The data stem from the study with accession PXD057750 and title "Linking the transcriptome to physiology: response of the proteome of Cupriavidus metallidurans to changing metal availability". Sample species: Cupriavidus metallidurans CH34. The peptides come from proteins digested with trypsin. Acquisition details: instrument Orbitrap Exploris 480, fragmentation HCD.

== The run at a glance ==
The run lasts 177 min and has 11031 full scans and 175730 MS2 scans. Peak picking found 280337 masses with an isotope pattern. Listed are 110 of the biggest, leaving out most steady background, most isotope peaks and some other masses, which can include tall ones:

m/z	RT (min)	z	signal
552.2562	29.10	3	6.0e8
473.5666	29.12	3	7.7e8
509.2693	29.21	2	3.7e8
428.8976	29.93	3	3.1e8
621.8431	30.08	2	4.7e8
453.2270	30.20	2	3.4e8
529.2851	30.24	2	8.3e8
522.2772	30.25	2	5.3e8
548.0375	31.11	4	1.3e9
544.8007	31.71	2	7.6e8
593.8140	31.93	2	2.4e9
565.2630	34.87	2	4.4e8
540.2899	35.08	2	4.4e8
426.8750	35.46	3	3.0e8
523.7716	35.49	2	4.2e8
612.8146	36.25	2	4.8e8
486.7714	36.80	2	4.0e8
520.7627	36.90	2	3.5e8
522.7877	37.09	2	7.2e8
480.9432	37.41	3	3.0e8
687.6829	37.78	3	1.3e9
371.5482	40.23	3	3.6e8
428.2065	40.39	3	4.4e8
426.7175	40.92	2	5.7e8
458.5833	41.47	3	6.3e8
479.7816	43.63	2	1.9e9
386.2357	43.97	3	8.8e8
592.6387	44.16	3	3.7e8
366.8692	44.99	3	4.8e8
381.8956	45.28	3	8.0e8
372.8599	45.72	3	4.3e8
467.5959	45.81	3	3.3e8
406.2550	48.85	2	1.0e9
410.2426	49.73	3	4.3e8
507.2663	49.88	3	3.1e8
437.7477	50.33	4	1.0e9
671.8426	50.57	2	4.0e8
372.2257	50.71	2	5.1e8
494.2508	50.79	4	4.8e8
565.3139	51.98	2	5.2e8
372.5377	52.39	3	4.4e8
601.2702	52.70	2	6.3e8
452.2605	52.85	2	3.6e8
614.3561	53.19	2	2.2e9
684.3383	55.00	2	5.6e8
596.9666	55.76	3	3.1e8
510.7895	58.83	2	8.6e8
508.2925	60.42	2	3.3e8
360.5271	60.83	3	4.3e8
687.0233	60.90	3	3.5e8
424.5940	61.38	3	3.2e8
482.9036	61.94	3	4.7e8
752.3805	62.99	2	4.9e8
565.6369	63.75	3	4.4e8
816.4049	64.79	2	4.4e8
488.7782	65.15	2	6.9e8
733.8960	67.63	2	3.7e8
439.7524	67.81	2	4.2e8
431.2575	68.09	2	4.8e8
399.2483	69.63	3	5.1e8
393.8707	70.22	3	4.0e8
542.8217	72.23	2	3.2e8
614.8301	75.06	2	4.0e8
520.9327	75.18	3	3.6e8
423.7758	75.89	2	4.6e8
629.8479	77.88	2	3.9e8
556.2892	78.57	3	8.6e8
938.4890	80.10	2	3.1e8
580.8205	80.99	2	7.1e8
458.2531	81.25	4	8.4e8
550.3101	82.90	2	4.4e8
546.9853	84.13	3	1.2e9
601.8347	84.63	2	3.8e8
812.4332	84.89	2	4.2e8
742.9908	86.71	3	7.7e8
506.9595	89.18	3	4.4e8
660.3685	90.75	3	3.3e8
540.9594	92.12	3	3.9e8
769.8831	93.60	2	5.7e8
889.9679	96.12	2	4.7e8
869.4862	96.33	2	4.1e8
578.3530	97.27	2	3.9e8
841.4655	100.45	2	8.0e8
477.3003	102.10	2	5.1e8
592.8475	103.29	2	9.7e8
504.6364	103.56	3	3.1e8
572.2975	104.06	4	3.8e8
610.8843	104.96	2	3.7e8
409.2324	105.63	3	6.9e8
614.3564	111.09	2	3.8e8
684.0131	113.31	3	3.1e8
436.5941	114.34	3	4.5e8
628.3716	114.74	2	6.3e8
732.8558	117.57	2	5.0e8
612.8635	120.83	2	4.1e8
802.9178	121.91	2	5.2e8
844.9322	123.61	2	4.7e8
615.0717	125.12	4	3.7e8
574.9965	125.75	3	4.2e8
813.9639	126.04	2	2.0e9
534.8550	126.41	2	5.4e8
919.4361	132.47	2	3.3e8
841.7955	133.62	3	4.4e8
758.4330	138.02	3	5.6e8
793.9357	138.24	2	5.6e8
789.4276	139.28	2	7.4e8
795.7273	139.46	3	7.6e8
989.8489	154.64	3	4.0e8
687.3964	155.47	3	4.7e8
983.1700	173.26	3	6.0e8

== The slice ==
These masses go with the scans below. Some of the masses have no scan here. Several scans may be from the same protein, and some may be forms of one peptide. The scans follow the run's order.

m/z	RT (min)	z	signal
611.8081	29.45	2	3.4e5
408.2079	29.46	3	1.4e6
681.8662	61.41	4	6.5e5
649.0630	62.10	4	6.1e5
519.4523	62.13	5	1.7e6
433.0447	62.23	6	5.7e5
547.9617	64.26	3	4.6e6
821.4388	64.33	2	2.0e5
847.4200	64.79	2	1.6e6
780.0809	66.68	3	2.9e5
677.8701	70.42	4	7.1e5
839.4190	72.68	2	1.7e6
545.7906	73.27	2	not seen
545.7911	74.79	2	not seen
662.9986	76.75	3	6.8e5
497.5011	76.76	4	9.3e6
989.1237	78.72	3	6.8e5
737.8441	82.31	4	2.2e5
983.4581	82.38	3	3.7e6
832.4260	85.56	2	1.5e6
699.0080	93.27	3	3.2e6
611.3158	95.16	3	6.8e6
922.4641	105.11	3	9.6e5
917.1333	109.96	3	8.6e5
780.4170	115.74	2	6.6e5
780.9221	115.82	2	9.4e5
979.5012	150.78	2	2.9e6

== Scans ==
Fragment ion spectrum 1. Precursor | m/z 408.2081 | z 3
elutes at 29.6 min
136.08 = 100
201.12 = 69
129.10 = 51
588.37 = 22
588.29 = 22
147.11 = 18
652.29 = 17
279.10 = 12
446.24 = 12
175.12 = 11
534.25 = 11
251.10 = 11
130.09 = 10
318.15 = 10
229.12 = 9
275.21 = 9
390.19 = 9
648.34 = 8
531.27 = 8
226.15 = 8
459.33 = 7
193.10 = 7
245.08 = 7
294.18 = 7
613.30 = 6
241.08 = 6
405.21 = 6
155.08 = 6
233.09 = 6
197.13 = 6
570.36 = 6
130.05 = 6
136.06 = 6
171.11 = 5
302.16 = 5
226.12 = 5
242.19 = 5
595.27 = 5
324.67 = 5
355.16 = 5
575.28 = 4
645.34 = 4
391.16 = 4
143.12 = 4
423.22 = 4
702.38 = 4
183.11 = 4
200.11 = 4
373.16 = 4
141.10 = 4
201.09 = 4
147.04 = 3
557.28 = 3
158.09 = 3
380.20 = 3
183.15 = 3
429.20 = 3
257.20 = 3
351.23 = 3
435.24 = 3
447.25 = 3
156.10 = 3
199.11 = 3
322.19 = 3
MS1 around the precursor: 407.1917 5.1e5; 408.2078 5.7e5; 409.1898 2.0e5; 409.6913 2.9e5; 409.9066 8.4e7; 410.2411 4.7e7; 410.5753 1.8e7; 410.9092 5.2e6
Rank 1: KPGYEPQEFK
P(correct): 99%
Runners-up: none in contention
Assigned peaks:
- 147.11: y1
- 294.18: y2
- 423.22: y3
- 648.34: y5
- 324.67: y5++
- 226.15: b2
- 446.24: b4
- 575.28: b5
- 129.10: y1-H2O
- 130.09: y1-NH3
- 405.21: y3-H2O
- 534.25: y4-NH3
- 318.15: int. PGY
- 355.16: int. EPQ
- 136.08: imm(Y)

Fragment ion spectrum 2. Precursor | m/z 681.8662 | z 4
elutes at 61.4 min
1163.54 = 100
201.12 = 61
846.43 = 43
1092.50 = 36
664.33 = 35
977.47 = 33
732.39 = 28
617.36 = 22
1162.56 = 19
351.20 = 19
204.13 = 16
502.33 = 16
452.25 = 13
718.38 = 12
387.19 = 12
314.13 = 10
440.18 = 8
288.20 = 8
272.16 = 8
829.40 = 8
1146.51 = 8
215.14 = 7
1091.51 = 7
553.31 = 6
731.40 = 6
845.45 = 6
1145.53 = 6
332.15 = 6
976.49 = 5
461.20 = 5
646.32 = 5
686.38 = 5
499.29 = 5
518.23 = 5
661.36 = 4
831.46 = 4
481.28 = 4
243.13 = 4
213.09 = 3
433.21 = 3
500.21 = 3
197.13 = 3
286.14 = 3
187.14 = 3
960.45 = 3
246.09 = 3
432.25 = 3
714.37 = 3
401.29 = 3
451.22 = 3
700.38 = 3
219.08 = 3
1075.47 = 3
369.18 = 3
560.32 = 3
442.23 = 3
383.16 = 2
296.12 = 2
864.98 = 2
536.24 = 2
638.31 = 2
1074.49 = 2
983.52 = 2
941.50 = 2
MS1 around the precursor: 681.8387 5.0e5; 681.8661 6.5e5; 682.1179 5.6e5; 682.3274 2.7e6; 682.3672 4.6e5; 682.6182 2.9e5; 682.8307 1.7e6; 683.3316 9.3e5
Rank 1: ELKQPVLVENRPGANTM[Oxidation]IGTQSVAR
P(correct): 90%
Runners-up: none in contention
Assigned peaks:
- 432.25: y4
- 560.32: y5
- 661.36: y6
- 718.38: y7
- 831.46: y8
- 243.13: b2
- 499.29: b4
- 700.38: y7-H2O
- 481.28: b4-H2O
- 864.98: b16-H2O++
- 215.14: a2
Another precursor seems to contribute: TVADMNNDTILR [z=2] - b2 201.12, b3 272.16, y2 288.20, b4 387.19, y3 401.29, y4 502.33, b5 518.23, y5 617.36, y6 731.40, y7 845.45, y8 976.49, b10 1075.47, y9 1091.51, y10 1162.56

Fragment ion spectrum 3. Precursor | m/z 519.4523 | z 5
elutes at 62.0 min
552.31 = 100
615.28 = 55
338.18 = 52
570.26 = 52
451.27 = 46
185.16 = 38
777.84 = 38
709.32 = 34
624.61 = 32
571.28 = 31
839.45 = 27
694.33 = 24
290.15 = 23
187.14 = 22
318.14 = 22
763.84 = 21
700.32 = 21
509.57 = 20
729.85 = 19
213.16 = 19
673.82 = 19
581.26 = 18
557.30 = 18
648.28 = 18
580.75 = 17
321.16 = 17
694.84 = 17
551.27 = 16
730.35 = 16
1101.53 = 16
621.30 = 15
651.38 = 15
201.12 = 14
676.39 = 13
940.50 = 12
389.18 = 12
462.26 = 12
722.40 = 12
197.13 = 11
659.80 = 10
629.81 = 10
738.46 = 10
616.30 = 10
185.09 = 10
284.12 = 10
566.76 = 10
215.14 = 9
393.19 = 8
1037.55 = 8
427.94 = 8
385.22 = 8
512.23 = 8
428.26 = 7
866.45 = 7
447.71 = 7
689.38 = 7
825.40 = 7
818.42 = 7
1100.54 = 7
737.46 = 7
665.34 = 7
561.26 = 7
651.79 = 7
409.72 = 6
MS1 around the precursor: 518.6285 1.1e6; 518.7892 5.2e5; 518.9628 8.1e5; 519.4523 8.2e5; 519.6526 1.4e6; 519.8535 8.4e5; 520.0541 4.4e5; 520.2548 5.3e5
Rank 1: RLDADEHGEHWAHPGYAVTLYR
P(correct): 99%
Runners-up: none in contention
Assigned peaks:
- 338.18: y2
- 451.27: y3
- 552.31: y4
- 651.38: y5
- 385.22: b3
- 571.28: b5
- 700.32: b6
- 447.71: b8++
- 512.23: b9++
- 580.75: b10++
- 709.32: b12++
- 777.84: b13++
- 570.26: b15+++
- 624.61: b16+++
- 648.28: b17+++
- 321.16: y2-NH3
- 187.14: int. TL-CO
- 197.13: int. TL-H2O
- 201.12: int. VT
- 215.14: int. TL
- 318.14: int. PGY
- 389.18: int. PGYA

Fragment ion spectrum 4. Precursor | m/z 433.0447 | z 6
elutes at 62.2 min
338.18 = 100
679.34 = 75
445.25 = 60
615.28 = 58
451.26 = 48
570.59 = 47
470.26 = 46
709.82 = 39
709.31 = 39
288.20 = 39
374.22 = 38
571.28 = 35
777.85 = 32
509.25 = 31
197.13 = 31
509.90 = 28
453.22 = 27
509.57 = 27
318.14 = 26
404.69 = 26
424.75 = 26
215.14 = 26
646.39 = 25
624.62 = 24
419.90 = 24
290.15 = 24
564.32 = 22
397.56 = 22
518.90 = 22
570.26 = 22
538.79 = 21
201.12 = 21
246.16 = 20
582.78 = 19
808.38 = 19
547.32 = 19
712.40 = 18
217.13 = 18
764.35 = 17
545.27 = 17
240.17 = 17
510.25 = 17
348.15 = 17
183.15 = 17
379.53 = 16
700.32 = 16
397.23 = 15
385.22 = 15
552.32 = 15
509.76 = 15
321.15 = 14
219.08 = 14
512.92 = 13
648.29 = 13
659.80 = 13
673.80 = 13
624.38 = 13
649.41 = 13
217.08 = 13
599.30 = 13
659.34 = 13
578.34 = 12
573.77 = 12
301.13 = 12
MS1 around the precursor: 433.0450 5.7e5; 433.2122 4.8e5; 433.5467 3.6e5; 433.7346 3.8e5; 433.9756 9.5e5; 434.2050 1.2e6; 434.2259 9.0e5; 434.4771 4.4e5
The same neutral mass as scan 3, in a different charge state and at about the same time. The peaks in common include scan 3's b12++, b13++, b15+++, b16+++, b17+++, y2, y3 and y4.
Rank 1: RLDADEHGEHWAHPGYAVTLYR
P(correct): 99%
Runners-up: none in contention
Assigned peaks:
- 338.18: y2
- 451.26: y3
- 552.32: y4
- 385.22: b3
- 571.28: b5
- 700.32: b6
- 673.80: b11++
- 709.31: b12++
- 777.85: b13++
- 518.90: b13+++
- 570.26: b15+++
- 624.62: b16+++
- 648.29: b17+++
- 321.15: y2-NH3
- 318.14: int. PGY

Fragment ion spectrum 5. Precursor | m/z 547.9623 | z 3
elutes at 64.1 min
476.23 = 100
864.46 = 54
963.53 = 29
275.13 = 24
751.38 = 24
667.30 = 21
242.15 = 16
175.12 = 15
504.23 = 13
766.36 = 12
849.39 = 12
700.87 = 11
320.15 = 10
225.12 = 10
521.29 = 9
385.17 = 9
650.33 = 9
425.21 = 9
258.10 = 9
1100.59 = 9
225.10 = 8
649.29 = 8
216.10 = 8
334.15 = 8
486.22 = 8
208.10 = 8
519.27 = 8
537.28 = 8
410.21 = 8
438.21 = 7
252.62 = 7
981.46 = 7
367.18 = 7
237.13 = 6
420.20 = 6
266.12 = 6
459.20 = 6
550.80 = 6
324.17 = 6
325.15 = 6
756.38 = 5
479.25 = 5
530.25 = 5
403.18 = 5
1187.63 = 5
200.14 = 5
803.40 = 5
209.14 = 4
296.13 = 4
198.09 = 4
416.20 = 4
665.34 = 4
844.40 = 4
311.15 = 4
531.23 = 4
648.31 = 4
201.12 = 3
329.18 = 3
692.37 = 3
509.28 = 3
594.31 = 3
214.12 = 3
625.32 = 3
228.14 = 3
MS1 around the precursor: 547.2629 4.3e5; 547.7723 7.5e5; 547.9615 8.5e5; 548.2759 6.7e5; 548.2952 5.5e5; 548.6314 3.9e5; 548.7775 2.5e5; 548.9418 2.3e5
Rank 1: LQAAASHVLTEAQFR
P(correct): 99%
Runners-up: none in contention
Assigned peaks:
- 175.12: y1
- 521.29: y4
- 650.33: y5
- 751.38: y6
- 864.46: y7
- 963.53: y8
- 1100.59: y9
- 550.80: y9++
- 1187.63: y10
- 594.31: y10++
- 665.34: y12++
- 700.87: y13++
- 242.15: b2
- 692.37: y13-NH3++
- 756.38: y14-NH3++
- 225.12: b2-NH3
- 214.12: int. AAA
- 296.13: int. ASH
- 324.17: int. SHV
- 367.18: int. AASH

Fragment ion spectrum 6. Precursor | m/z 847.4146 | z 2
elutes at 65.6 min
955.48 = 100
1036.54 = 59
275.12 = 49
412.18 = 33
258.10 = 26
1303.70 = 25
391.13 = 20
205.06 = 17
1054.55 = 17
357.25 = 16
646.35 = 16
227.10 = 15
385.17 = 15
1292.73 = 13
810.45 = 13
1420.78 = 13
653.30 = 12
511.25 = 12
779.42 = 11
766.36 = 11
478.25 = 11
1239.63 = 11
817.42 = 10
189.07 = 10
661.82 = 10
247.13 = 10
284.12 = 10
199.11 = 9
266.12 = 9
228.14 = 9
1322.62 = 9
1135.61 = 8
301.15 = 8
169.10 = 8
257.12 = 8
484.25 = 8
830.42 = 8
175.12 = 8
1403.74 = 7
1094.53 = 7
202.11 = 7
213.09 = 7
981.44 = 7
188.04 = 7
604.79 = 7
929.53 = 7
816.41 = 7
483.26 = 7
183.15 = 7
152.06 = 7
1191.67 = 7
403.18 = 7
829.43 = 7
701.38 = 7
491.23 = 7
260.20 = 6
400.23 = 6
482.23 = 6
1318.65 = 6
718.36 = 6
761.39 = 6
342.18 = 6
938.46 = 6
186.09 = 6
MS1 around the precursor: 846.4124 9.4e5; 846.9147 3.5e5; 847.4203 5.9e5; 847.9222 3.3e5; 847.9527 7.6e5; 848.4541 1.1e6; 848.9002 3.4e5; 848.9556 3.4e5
Rank 1: M[Oxidation]DQPAVPEPEALPAGR
P(correct): 85%
Runners-up: none in contention
Assigned peaks:
- 175.12: y1
- 400.23: y4
- 810.45: y8
- 1036.54: y10
- 1135.61: y11
- 1303.70: y13
- 391.13: b3
- 981.44: b9

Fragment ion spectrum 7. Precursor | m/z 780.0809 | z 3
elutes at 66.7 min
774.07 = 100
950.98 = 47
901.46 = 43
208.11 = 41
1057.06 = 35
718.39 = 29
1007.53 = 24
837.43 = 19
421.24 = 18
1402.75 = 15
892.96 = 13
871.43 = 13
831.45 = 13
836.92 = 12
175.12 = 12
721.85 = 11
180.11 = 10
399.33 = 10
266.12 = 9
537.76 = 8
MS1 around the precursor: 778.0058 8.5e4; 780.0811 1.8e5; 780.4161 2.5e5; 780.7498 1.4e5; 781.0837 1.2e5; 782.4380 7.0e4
Rank 1: QPVLVENRPGANTMIGTQSVAR
P(correct): 90%
Runners-up: none in contention
Assigned peaks:
- 175.12: y1
- 718.39: y7
- 831.45: y8
- 836.92: y16++
- 901.46: y17++
- 950.98: y18++
- 1007.53: y19++
- 1057.06: y20++
- 892.96: y17-NH3++
- 208.11: b2-H2O
- 421.24: b4-NH3
- 774.07: p-H2O+++
- 837.43: y16++ M+1

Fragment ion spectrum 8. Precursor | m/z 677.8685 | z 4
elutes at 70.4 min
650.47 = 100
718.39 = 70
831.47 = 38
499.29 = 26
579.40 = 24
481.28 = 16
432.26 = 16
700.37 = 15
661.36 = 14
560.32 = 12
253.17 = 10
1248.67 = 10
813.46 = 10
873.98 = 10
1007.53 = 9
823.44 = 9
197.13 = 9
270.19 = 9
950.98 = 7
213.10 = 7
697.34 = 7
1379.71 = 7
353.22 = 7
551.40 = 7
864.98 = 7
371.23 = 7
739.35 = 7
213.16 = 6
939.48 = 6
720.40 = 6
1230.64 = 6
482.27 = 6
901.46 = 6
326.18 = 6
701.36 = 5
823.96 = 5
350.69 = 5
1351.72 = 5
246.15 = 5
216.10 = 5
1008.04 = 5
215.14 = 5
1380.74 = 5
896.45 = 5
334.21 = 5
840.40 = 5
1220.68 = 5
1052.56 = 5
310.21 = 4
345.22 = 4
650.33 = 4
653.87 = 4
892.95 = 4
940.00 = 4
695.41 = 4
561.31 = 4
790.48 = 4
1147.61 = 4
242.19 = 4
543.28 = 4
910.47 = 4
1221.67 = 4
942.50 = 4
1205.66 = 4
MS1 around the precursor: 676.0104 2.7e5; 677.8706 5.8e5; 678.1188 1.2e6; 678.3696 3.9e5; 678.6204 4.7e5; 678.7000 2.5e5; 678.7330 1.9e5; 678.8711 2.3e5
Compared with scan 2, this peptide measures about 15.99 Da lighter. The peaks in common include that scan's b4, y4, y5, y6, y7 and y8.
Rank 1: ELKQPVLVENRPGANTMIGTQSVAR
P(correct): 99%
Runners-up: none in contention
Assigned peaks:
- 246.15: y2
- 345.22: y3
- 432.26: y4
- 560.32: y5
- 661.36: y6
- 718.39: y7
- 831.47: y8
- 901.46: y17++
- 950.98: y18++
- 1007.53: y19++
- 371.23: b3
- 499.29: b4
- 695.41: b6
- 653.87: b11++
- 823.44: b15++
- 873.98: b16++
- 543.28: y5-NH3
- 700.37: y7-H2O
- 701.36: y7-NH3
- 350.69: y7-H2O++
- 813.46: y8-H2O
- 1230.64: y12-H2O
- 892.95: y17-NH3++
- 353.22: b3-H2O
- 481.28: b4-H2O
- 790.48: b7-H2O
- 864.98: b16-H2O++
- 215.14: a2
- 197.13: int. PV
- 213.16: int. VL
- 216.10: int. NT
- 242.19: int. LK
- 310.21: int. PVL

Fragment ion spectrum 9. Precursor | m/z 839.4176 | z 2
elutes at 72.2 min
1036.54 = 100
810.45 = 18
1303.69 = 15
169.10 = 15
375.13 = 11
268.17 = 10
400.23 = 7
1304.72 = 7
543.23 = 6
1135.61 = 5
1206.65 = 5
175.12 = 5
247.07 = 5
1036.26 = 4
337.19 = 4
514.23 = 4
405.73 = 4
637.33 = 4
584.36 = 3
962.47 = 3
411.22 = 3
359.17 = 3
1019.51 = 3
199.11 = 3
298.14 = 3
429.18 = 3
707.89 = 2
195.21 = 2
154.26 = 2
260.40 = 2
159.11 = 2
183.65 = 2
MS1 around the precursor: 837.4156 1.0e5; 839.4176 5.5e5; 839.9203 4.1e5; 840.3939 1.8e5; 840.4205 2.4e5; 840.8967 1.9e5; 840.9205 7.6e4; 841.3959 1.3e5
Relative to scan 6, this peptide measures about 15.99 Da lighter. Recurring here: scan 6's y1, y4, y8, y10, y11 and y13. Shifted by that mass: scan 6's b3 to 375.13.
Rank 1: MDQPAVPEPEALPAGR
P(correct): 99%
Runners-up: none in contention
Assigned peaks:
- 175.12: y1
- 400.23: y4
- 584.36: y6
- 810.45: y8
- 405.73: y8++
- 1036.54: y10
- 1135.61: y11
- 1206.65: y12
- 1303.69: y13
- 247.07: b2
- 375.13: b3
- 543.23: b5
- 1019.51: y10-NH3
- 169.10: int. PA
- 268.17: int. PAV
- 298.14: int. PEA
- 411.22: int. PEAL

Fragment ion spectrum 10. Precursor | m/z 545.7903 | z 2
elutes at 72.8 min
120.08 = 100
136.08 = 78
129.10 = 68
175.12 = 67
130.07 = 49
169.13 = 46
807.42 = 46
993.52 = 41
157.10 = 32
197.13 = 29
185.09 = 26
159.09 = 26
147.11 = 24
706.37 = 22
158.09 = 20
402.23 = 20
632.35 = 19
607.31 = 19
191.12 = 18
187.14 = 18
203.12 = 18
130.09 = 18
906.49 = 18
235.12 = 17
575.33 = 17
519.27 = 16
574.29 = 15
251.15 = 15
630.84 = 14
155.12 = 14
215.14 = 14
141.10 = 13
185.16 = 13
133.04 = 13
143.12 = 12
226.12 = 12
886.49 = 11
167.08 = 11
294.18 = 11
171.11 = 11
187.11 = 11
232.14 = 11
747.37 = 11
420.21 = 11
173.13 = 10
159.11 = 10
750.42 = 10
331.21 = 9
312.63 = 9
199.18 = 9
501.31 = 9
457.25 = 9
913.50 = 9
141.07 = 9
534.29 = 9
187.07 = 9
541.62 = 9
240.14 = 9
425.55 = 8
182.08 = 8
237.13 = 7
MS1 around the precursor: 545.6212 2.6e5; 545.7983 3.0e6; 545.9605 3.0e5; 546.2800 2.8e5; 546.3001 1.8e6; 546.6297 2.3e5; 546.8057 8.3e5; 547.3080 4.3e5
Rank 1: PSVTMAVVMR
P(correct): 99%
Runners-up: none in contention
Assigned peaks:
- 175.12: y1
- 575.33: y5
- 706.37: y6
- 807.42: y7
- 906.49: y8
- 993.52: y9
- 185.09: b2
- 158.09: y1-NH3
- 167.08: b2-H2O
- 157.10: a2

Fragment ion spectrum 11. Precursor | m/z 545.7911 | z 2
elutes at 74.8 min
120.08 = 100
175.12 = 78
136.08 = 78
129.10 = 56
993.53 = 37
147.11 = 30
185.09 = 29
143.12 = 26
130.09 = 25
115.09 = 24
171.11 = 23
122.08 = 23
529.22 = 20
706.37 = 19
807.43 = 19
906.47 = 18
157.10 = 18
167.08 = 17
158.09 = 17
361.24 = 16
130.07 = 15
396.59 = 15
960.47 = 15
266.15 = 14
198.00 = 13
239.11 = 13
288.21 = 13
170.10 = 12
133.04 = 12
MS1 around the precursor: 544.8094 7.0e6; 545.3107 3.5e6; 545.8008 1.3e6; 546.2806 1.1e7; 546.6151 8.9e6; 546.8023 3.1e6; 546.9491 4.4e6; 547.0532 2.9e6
The same precursor as scan 10, but 2 min later. Recurring here: scan 10's b2, y1, y6, y7, y8 and y9.
Rank 1: PSVTMAVVMR
P(correct): 99%
Runners-up: none in contention
Assigned peaks:
- 175.12: y1
- 706.37: y6
- 807.43: y7
- 906.47: y8
- 993.53: y9
- 185.09: b2
- 158.09: y1-NH3
- 167.08: b2-H2O
- 266.15: b3-H2O
- 157.10: a2

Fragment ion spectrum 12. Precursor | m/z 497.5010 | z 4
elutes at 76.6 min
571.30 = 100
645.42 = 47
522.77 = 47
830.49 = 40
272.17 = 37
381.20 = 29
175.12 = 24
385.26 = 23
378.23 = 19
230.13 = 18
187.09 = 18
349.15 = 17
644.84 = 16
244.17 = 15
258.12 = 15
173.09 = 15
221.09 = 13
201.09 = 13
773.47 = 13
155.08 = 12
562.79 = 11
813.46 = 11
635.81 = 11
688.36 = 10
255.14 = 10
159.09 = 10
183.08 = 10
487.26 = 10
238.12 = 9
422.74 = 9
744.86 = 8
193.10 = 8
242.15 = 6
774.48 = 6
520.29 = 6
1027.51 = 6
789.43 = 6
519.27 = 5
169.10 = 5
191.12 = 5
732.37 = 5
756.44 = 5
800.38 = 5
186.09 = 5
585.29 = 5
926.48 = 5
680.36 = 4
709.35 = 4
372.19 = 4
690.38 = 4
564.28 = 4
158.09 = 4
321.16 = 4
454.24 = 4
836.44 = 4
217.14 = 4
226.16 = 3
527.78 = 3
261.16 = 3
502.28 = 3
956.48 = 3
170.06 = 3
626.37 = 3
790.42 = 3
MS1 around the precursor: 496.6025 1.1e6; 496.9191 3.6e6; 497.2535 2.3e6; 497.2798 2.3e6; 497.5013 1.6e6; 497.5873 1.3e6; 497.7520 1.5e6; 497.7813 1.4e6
Rank 1: AWLQAFTDQHYRPEPK
P(correct): 90%
Runners-up: none in contention
Assigned peaks:
- 244.17: y2
- 626.37: y5
- 789.43: y6
- 926.48: y7
- 527.78: y8++
- 585.29: y9++
- 635.81: y10++
- 709.35: y11++
- 744.86: y12++
- 258.12: b2
- 226.16: y2-H2O
- 519.27: y8-NH3++
- 800.38: y13-NH3++
- 230.13: a2
- 159.09: imm(W)
Another precursor seems to contribute: YGQFLLPR [z=2] - y1 175.12, b2 221.09, y2 272.17, b3 349.15, y3 385.26, y6 773.47, y7 830.49

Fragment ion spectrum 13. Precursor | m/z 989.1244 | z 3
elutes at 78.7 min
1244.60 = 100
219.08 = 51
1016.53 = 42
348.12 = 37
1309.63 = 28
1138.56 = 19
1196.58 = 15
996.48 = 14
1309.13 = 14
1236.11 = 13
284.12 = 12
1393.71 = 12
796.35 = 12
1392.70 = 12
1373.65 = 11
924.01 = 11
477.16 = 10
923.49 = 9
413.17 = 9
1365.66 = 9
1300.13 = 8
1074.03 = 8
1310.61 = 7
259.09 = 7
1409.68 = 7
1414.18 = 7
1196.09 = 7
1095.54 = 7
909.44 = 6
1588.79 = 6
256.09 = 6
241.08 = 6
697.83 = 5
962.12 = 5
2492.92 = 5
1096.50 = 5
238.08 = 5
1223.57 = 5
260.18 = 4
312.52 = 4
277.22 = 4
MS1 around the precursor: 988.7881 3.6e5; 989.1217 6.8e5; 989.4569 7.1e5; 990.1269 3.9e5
Rank 1: M[Oxidation]AEEPDEDGETRPVPVTVSLSYNEAGR as its M+1 isotope
P(correct): 99%
Runners-up: none in contention
Assigned peaks:
- 796.35: y7
- 909.44: y8
- 996.48: y9
- 1095.54: y10
- 1196.58: y11
- 1392.70: y13
- 923.49: y17++
- 1016.53: y19++
- 1074.03: y20++
- 1138.56: y21++
- 1196.09: y22++
- 1244.60: y23++
- 1309.13: y24++
- 1373.65: y25++
- 219.08: b2
- 348.12: b3
- 477.16: b4
- 1236.11: y23-NH3++
- 1300.13: y24-H2O++
- 284.12: b3-CH4SO
- 413.17: b4-CH4SO
- 241.08: int. EE-H2O
- 259.09: int. EE
- 1309.63: y24++ M+1
- 1393.71: y13 M+1

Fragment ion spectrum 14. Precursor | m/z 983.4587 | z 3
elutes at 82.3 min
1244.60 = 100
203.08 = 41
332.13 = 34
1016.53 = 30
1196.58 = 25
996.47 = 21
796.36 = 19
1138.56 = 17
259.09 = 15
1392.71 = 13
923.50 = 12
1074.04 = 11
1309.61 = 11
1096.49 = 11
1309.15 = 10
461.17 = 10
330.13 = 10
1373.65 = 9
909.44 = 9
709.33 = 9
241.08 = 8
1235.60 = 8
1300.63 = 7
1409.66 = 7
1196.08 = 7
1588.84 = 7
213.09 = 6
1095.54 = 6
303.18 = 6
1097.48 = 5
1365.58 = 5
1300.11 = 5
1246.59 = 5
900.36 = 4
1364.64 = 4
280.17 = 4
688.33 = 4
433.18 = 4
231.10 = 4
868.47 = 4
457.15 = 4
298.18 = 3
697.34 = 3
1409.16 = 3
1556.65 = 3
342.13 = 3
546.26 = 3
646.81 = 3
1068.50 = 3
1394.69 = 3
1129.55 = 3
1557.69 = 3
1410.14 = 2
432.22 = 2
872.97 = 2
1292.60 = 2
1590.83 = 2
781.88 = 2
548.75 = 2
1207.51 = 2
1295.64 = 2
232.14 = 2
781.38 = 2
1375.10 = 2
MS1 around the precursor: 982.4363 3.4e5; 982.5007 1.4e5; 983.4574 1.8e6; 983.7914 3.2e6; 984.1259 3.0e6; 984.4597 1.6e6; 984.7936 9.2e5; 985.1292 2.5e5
Rank 1: MAEEPDEDGETRPVPVTVSLSYNEAGR
P(correct): 99%
Runners-up: none in contention
Assigned peaks:
- 232.14: y2
- 303.18: y3
- 432.22: y4
- 546.26: y5
- 709.33: y6
- 796.36: y7
- 909.44: y8
- 996.47: y9
- 1095.54: y10
- 1196.58: y11
- 1392.71: y13
- 1588.84: y15
- 872.97: y16++
- 923.50: y17++
- 1016.53: y19++
- 1074.04: y20++
- 1138.56: y21++
- 1196.08: y22++
- 1244.60: y23++
- 1373.65: y25++
- 1409.16: y26++
- 203.08: b2
- 332.13: b3
- 461.17: b4
- 1556.65: b14
- 1129.55: y21-H2O++
- 1235.60: y23-H2O++
- 1300.11: y24-H2O++
- 1364.64: y25-H2O++
- 1068.50: b20-NH3++
- 433.18: a4
- 213.09: int. PD
- 231.10: int. ET
- 241.08: int. EE-H2O
- 259.09: int. EE
- 280.17: int. PVT-H2O
- 298.18: int. PVT
- 330.13: int. AEE
- 342.13: int. EPD
- 457.15: int. PDED
- 1409.66: y26++ M+1

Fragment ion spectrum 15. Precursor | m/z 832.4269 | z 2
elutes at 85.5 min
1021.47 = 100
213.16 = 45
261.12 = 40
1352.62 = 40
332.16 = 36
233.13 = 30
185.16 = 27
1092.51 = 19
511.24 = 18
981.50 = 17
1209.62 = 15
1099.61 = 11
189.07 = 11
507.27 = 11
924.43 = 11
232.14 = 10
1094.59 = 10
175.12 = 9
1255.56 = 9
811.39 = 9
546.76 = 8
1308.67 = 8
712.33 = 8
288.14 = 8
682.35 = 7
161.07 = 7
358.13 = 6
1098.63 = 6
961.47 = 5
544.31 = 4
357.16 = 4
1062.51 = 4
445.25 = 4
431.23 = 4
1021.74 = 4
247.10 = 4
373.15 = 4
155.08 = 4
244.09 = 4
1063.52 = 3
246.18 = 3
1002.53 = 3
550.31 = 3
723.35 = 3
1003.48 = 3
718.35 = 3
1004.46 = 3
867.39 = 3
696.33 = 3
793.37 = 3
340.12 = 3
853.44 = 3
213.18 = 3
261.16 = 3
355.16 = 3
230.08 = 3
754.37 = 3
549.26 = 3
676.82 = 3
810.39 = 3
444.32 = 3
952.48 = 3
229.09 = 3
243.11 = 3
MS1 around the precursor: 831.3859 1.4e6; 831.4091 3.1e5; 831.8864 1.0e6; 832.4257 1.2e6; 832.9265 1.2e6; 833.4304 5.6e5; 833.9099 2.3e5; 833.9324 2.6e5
Rank 1: LVVPYAPGGSTDQFGR
P(correct): 99%
Runners-up: none in contention
Assigned peaks:
- 175.12: y1
- 232.14: y2
- 507.27: y4
- 723.35: y6
- 810.39: y7
- 867.39: y8
- 924.43: y9
- 1021.47: y10
- 511.24: y10++
- 1092.51: y11
- 546.76: y11++
- 1255.56: y12
- 1352.62: y13
- 676.82: y13++
- 213.16: b2
- 1004.46: y10-NH3
- 185.16: a2
- 155.08: int. PG
- 233.13: int. PY-CO
- 244.09: int. DQ
- 261.12: int. PY
- 332.16: int. PYA
- 431.23: int. VPYA

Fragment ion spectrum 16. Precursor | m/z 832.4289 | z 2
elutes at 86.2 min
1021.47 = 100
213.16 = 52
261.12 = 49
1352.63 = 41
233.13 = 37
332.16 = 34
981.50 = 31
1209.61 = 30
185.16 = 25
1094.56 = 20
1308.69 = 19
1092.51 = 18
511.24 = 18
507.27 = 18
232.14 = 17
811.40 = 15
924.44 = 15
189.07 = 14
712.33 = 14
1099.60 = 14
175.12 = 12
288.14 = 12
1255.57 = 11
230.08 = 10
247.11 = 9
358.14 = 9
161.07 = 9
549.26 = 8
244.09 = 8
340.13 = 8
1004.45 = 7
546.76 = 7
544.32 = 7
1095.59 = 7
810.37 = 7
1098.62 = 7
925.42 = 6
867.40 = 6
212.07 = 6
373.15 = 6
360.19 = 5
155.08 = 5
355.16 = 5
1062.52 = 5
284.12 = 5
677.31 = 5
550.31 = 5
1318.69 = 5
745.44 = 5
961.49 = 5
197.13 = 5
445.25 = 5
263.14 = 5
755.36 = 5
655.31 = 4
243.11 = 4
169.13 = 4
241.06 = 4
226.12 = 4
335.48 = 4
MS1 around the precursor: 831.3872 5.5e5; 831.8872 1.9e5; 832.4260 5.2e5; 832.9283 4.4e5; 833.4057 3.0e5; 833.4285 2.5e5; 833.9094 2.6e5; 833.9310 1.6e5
The same precursor as scan 15. The peaks in common include scan 15's y7, y8, y10, y10++, y11, y11++, y12 and y13.
Rank 1: LVVPYAPGGSTDQFGR
P(correct): 99%
Runners-up: none in contention
Assigned peaks:
- 175.12: y1
- 232.14: y2
- 507.27: y4
- 810.37: y7
- 867.40: y8
- 1021.47: y10
- 511.24: y10++
- 1092.51: y11
- 546.76: y11++
- 1255.57: y12
- 1352.63: y13
- 213.16: b2
- 1004.45: y10-NH3
- 185.16: a2
- 155.08: int. PG
- 169.13: int. VP-CO
- 197.13: int. VP
- 226.12: int. APG
- 233.13: int. PY-CO
- 244.09: int. DQ
- 261.12: int. PY
- 332.16: int. PYA
- 360.19: int. VPY

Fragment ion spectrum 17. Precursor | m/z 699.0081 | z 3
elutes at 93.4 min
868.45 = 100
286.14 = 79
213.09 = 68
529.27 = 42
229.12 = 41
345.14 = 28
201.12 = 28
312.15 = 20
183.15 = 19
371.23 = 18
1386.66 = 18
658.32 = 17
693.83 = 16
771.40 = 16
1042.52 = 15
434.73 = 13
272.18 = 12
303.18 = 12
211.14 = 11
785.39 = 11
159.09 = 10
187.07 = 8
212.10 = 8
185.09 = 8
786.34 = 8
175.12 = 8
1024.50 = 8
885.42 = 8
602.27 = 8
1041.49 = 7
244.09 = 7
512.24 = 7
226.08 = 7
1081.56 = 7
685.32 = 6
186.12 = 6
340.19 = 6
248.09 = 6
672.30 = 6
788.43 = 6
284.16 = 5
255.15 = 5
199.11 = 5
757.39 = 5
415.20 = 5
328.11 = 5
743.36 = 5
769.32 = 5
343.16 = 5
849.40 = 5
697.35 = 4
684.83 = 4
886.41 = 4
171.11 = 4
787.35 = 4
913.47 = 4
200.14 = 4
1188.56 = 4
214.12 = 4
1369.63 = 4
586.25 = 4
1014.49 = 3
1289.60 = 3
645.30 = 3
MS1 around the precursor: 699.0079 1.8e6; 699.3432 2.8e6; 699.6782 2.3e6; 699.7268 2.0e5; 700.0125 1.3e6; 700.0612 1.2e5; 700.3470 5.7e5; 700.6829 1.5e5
Rank 1: WLDAGENVENVPLEPEQR
P(correct): 99%
Runners-up: none in contention
Assigned peaks:
- 175.12: y1
- 303.18: y2
- 529.27: y4
- 658.32: y5
- 771.40: y6
- 868.45: y7
- 434.73: y7++
- 1081.56: y9
- 415.20: b3
- 672.30: b6
- 786.34: b7
- 885.42: b8
- 512.24: y4-NH3
- 769.32: b7-NH3
- 272.18: a2
- 244.09: int. DAG
- 340.19: int. PLE
- 343.16: int. ENV
- 159.09: imm(W)

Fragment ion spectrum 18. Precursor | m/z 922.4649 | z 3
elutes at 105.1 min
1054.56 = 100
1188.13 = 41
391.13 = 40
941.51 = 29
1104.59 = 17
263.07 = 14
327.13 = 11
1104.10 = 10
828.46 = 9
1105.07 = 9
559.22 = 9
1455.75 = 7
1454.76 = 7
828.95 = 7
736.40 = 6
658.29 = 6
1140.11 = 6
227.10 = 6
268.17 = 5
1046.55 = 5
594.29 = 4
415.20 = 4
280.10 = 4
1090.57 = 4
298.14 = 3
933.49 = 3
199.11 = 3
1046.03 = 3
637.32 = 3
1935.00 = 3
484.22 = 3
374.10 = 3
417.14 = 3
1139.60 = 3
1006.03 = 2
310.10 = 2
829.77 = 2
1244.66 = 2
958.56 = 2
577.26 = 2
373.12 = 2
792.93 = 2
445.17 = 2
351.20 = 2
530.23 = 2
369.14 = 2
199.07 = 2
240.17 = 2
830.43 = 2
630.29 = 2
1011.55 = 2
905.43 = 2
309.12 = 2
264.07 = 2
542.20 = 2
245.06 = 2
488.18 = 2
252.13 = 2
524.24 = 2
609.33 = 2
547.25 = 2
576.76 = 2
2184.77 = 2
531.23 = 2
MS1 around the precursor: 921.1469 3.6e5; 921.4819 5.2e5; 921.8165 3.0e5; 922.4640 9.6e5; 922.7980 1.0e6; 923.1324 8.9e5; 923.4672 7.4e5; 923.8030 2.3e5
Rank 1: M[Oxidation]DQPAVPEPEALPAGRPSVTMAVVMR
P(correct): 90%
Runners-up: none in contention
Assigned peaks:
- 1090.57: y10
- 736.40: y14++
- 792.93: y15++
- 828.46: y16++
- 941.51: y18++
- 1006.03: y19++
- 1054.56: y20++
- 1104.10: y21++
- 1139.60: y22++
- 1188.13: y23++
- 263.07: b2
- 391.13: b3
- 488.18: b4
- 559.22: b5
- 658.29: b6
- 1454.76: y14-NH3
- 1046.03: y20-NH3++
- 199.07: b2-CH4SO
- 245.06: b2-H2O
- 327.13: b3-CH4SO
- 373.12: b3-H2O
- 374.10: b3-NH3
- 542.20: b5-NH3
- 594.29: b6-CH4SO
- 630.29: a6
- 199.11: int. PE-CO
- 227.10: int. PE
- 268.17: int. PAV
- 298.14: int. PEA
- 637.32: int. PEPEAL
- 1104.59: y21++ M+1
- 1140.11: y22++ M+1

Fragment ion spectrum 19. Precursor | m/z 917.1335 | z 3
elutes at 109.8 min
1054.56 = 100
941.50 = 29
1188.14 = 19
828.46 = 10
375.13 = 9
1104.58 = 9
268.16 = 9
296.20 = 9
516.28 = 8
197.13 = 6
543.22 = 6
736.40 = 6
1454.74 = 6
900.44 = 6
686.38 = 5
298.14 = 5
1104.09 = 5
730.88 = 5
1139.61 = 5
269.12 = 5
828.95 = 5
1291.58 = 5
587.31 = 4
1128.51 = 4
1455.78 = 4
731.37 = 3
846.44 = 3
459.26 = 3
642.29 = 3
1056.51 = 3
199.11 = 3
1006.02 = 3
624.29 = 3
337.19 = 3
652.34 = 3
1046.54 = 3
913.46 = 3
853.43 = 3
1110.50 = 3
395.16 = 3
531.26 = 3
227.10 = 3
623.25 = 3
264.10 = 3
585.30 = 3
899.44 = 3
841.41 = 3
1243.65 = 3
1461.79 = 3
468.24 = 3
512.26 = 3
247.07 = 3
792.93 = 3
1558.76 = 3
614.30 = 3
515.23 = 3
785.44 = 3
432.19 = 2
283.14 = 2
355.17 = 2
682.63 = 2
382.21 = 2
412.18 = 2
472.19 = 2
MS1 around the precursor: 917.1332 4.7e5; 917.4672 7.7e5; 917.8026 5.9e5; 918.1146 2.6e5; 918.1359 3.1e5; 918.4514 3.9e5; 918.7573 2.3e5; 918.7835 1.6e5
Relative to scan 18, this peptide measures about 15.99 Da lighter. Shared peaks include scan 18's y15++, y16++, y18++, y19++, y20++, y21++, y22++ and y23++. Shifted by that mass: that scan's b2 to 247.07, b3 to 375.13, b4 to 472.19, b5 to 543.22, b6 to 642.29.
Rank 1: MDQPAVPEPEALPAGRPSVTMAVVMR
P(correct): 90%
Runners-up: none in contention
Assigned peaks:
- 652.34: y12++
- 736.40: y14++
- 792.93: y15++
- 828.46: y16++
- 941.50: y18++
- 1006.02: y19++
- 1054.56: y20++
- 1104.09: y21++
- 1139.61: y22++
- 1188.14: y23++
- 247.07: b2
- 375.13: b3
- 472.19: b4
- 543.22: b5
- 642.29: b6
- 1454.74: y14-NH3
- 1243.65: y24-NH3++
- 624.29: b6-H2O
- 913.46: b18-H2O++
- 197.13: int. VP
- 199.11: int. PE-CO
- 227.10: int. PE
- 268.16: int. PAV
- 298.14: int. PEA
- 412.18: int. DQPA
- 1104.58: y21++ M+1
Another precursor seems to contribute: SETTHTAIDTAYPGNLFM[Oxidation]VVAPSGAGK [z=3] - y6 516.28, y7 587.31, y8 686.38, b11 1128.51, b12 1291.58

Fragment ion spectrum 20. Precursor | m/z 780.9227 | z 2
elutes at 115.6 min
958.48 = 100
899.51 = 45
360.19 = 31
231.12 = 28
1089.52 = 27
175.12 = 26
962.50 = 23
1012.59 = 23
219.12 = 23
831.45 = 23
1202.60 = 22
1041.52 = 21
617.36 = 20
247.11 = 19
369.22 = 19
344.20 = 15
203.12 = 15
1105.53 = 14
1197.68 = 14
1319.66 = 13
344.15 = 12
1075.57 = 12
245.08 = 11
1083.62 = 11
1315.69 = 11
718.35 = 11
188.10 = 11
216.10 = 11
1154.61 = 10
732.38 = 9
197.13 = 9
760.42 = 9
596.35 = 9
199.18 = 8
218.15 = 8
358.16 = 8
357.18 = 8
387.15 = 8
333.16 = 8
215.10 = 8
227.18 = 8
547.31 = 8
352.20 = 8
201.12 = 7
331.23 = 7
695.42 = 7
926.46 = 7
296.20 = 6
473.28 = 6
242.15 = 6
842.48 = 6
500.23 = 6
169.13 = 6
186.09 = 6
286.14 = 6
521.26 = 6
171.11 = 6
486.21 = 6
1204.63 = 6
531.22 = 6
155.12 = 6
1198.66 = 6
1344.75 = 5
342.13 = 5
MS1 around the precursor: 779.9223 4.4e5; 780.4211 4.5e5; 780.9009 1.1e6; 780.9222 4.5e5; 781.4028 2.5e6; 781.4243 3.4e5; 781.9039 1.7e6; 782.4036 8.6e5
Rank 1: NTFNALGFVVQPPR as its M+1 isotope
P(correct): 99%
Runners-up: none in contention
Assigned peaks:
- 175.12: y1
- 369.22: y3
- 596.35: y5
- 695.42: y6
- 842.48: y7
- 899.51: y8
- 1012.59: y9
- 1083.62: y10
- 1197.68: y11
- 1344.75: y12
- 216.10: b2
- 718.35: b7
- 352.20: y3-NH3
- 531.22: b5-NH3
- 188.10: a2
- 242.15: int. ALG

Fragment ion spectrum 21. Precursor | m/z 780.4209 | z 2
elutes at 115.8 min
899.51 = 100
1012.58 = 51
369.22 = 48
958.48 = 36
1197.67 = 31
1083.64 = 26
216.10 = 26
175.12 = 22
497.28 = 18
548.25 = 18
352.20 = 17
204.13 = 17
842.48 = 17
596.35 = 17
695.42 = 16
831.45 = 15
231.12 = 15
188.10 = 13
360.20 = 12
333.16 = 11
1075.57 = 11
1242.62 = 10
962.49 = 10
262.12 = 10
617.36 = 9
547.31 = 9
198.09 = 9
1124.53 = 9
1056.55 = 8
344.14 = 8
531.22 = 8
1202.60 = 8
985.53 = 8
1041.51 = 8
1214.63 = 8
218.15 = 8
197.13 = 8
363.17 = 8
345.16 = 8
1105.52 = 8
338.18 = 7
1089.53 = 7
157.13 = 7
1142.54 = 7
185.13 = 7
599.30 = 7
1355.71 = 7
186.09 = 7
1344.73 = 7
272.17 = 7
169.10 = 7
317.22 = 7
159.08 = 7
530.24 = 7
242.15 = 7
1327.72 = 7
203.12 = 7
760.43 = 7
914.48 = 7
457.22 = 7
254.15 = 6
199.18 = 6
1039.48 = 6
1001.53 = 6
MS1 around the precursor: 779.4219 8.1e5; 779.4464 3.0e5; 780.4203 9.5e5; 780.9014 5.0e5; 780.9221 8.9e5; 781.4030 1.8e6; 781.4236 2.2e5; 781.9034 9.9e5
Rank 1: NTFNALGFVVQPPR
P(correct): 99%
Runners-up: none in contention
Assigned peaks:
- 175.12: y1
- 272.17: y2
- 369.22: y3
- 497.28: y4
- 596.35: y5
- 695.42: y6
- 842.48: y7
- 899.51: y8
- 1012.58: y9
- 1083.64: y10
- 1197.67: y11
- 1344.73: y12
- 216.10: b2
- 363.17: b3
- 548.25: b5
- 352.20: y3-NH3
- 1327.72: y12-NH3
- 198.09: b2-H2O
- 345.16: b3-H2O
- 530.24: b5-H2O
- 531.22: b5-NH3
- 188.10: a2
- 157.13: int. AL-CO
- 185.13: int. AL
- 186.09: int. NA
- 262.12: int. FN
- 333.16: int. FNA
Another precursor seems to contribute: AAVDELMANVSEIAK [z=2] - y2 218.15, b3 242.15, y5 547.31, b6 599.30, y8 831.45, y9 962.49

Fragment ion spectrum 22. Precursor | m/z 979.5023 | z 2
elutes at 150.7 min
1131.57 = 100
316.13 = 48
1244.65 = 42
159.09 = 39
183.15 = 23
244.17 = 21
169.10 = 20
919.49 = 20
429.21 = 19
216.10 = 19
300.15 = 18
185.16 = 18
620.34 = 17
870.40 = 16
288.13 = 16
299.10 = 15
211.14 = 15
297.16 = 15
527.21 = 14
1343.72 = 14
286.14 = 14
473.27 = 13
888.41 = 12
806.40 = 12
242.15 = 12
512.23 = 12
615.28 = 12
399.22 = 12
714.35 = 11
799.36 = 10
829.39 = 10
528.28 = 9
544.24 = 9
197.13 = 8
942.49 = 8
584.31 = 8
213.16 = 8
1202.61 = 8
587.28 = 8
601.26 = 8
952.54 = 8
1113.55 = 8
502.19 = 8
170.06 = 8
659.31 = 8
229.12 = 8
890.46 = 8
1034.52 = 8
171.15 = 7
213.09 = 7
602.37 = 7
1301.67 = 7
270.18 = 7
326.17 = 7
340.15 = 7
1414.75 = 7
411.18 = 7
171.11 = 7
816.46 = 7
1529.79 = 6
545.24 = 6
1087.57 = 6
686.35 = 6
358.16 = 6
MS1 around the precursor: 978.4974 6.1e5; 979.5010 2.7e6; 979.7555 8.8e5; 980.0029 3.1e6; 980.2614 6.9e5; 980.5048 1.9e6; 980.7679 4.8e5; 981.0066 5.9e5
Rank 1: WELDAVLPDLGEFGTAPK
P(correct): 99%
Runners-up: none in contention
Assigned peaks:
- 244.17: y2
- 473.27: y5
- 620.34: y6
- 806.40: y8
- 919.49: y9
- 1034.52: y10
- 1131.57: y11
- 1244.65: y12
- 1343.72: y13
- 1414.75: y14
- 1529.79: y15
- 316.13: b2
- 544.24: b4
- 615.28: b5
- 714.35: b6
- 399.22: y4-NH3
- 1113.55: y11-H2O
- 288.13: a2
- 587.28: a5
- 686.35: a6
- 169.10: int. AP
- 171.11: int. AV
- 183.15: int. LP-CO
- 185.16: int. VL-CO
- 211.14: int. LP
- 213.09: int. PD
- 213.16: int. VL
- 229.12: int. LD
- 286.14: int. DAV
- 300.15: int. LDA
- 326.17: int. LPD
- 340.15: int. ELD-H2O
- 358.16: int. ELD
- 512.23: int. PDLGE
- 659.31: int. PDLGEF
- 159.09: imm(W)

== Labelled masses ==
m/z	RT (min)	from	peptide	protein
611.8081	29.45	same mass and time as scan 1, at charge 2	KPGYEPQEFK	bug
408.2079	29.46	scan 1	KPGYEPQEFK	bug
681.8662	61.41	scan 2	ELKQPVLVENRPGANTM[Oxidation]IGTQSVAR	bug
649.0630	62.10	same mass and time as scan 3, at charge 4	RLDADEHGEHWAHPGYAVTLYR	DUF3305 domain-containing protein (Q1LJN7)
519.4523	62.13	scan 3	RLDADEHGEHWAHPGYAVTLYR	DUF3305 domain-containing protein (Q1LJN7)
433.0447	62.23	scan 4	RLDADEHGEHWAHPGYAVTLYR	DUF3305 domain-containing protein (Q1LJN7)
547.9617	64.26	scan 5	LQAAASHVLTEAQFR	bug
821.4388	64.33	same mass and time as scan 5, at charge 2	LQAAASHVLTEAQFR	bug
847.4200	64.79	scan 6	M[Oxidation]DQPAVPEPEALPAGR	DUF3305 domain-containing protein (Q1LJN7)
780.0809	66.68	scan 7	QPVLVENRPGANTMIGTQSVAR	bug
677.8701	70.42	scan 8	ELKQPVLVENRPGANTMIGTQSVAR	bug
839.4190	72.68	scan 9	MDQPAVPEPEALPAGR	DUF3305 domain-containing protein (Q1LJN7)
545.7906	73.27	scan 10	PSVTMAVVMR	DUF3305 domain-containing protein (Q1LJN7)
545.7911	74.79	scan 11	PSVTMAVVMR	DUF3305 domain-containing protein (Q1LJN7)
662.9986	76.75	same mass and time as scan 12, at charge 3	AWLQAFTDQHYRPEPK	DUF3305 domain-containing protein (Q1LJN7)
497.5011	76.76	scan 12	AWLQAFTDQHYRPEPK	DUF3305 domain-containing protein (Q1LJN7)
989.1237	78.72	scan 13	M[Oxidation]AEEPDEDGETRPVPVTVSLSYNEAGR as its M+1 isotope	DUF3305 domain-containing protein (Q1LJN7)
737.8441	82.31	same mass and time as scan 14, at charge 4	MAEEPDEDGETRPVPVTVSLSYNEAGR	DUF3305 domain-containing protein (Q1LJN7)
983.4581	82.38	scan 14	MAEEPDEDGETRPVPVTVSLSYNEAGR	DUF3305 domain-containing protein (Q1LJN7)
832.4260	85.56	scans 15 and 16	LVVPYAPGGSTDQFGR	bug
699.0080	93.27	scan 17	WLDAGENVENVPLEPEQR	DUF3305 domain-containing protein (Q1LJN7)
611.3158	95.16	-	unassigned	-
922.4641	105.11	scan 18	M[Oxidation]DQPAVPEPEALPAGRPSVTMAVVMR	DUF3305 domain-containing protein (Q1LJN7)
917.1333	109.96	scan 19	MDQPAVPEPEALPAGRPSVTMAVVMR	DUF3305 domain-containing protein (Q1LJN7)
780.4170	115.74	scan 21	NTFNALGFVVQPPR	bug
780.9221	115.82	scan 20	NTFNALGFVVQPPR as its M+1 isotope	bug
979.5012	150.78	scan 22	WELDAVLPDLGEFGTAPK	DUF3305 domain-containing protein (Q1LJN7)

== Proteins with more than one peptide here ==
- Scans 1, 2, 5, 7, 8, 15, 16, 20 and 21: 6 peptides of Extra-cytoplasmic Solute Receptor (bug, Q1LIE0). These scans cover residues 33-48, 57-81, 106-115 and 267-295 of its 323 residues.
- Scans 3, 4, 6, 9, 10, 11, 12, 13, 14, 17, 18, 19 and 22: 8 peptides of DUF3305 domain-containing protein (Rmet_2766, Q1LJN7). These scans cover residues 1-26, 39-78 and 101-161 of its 178 residues.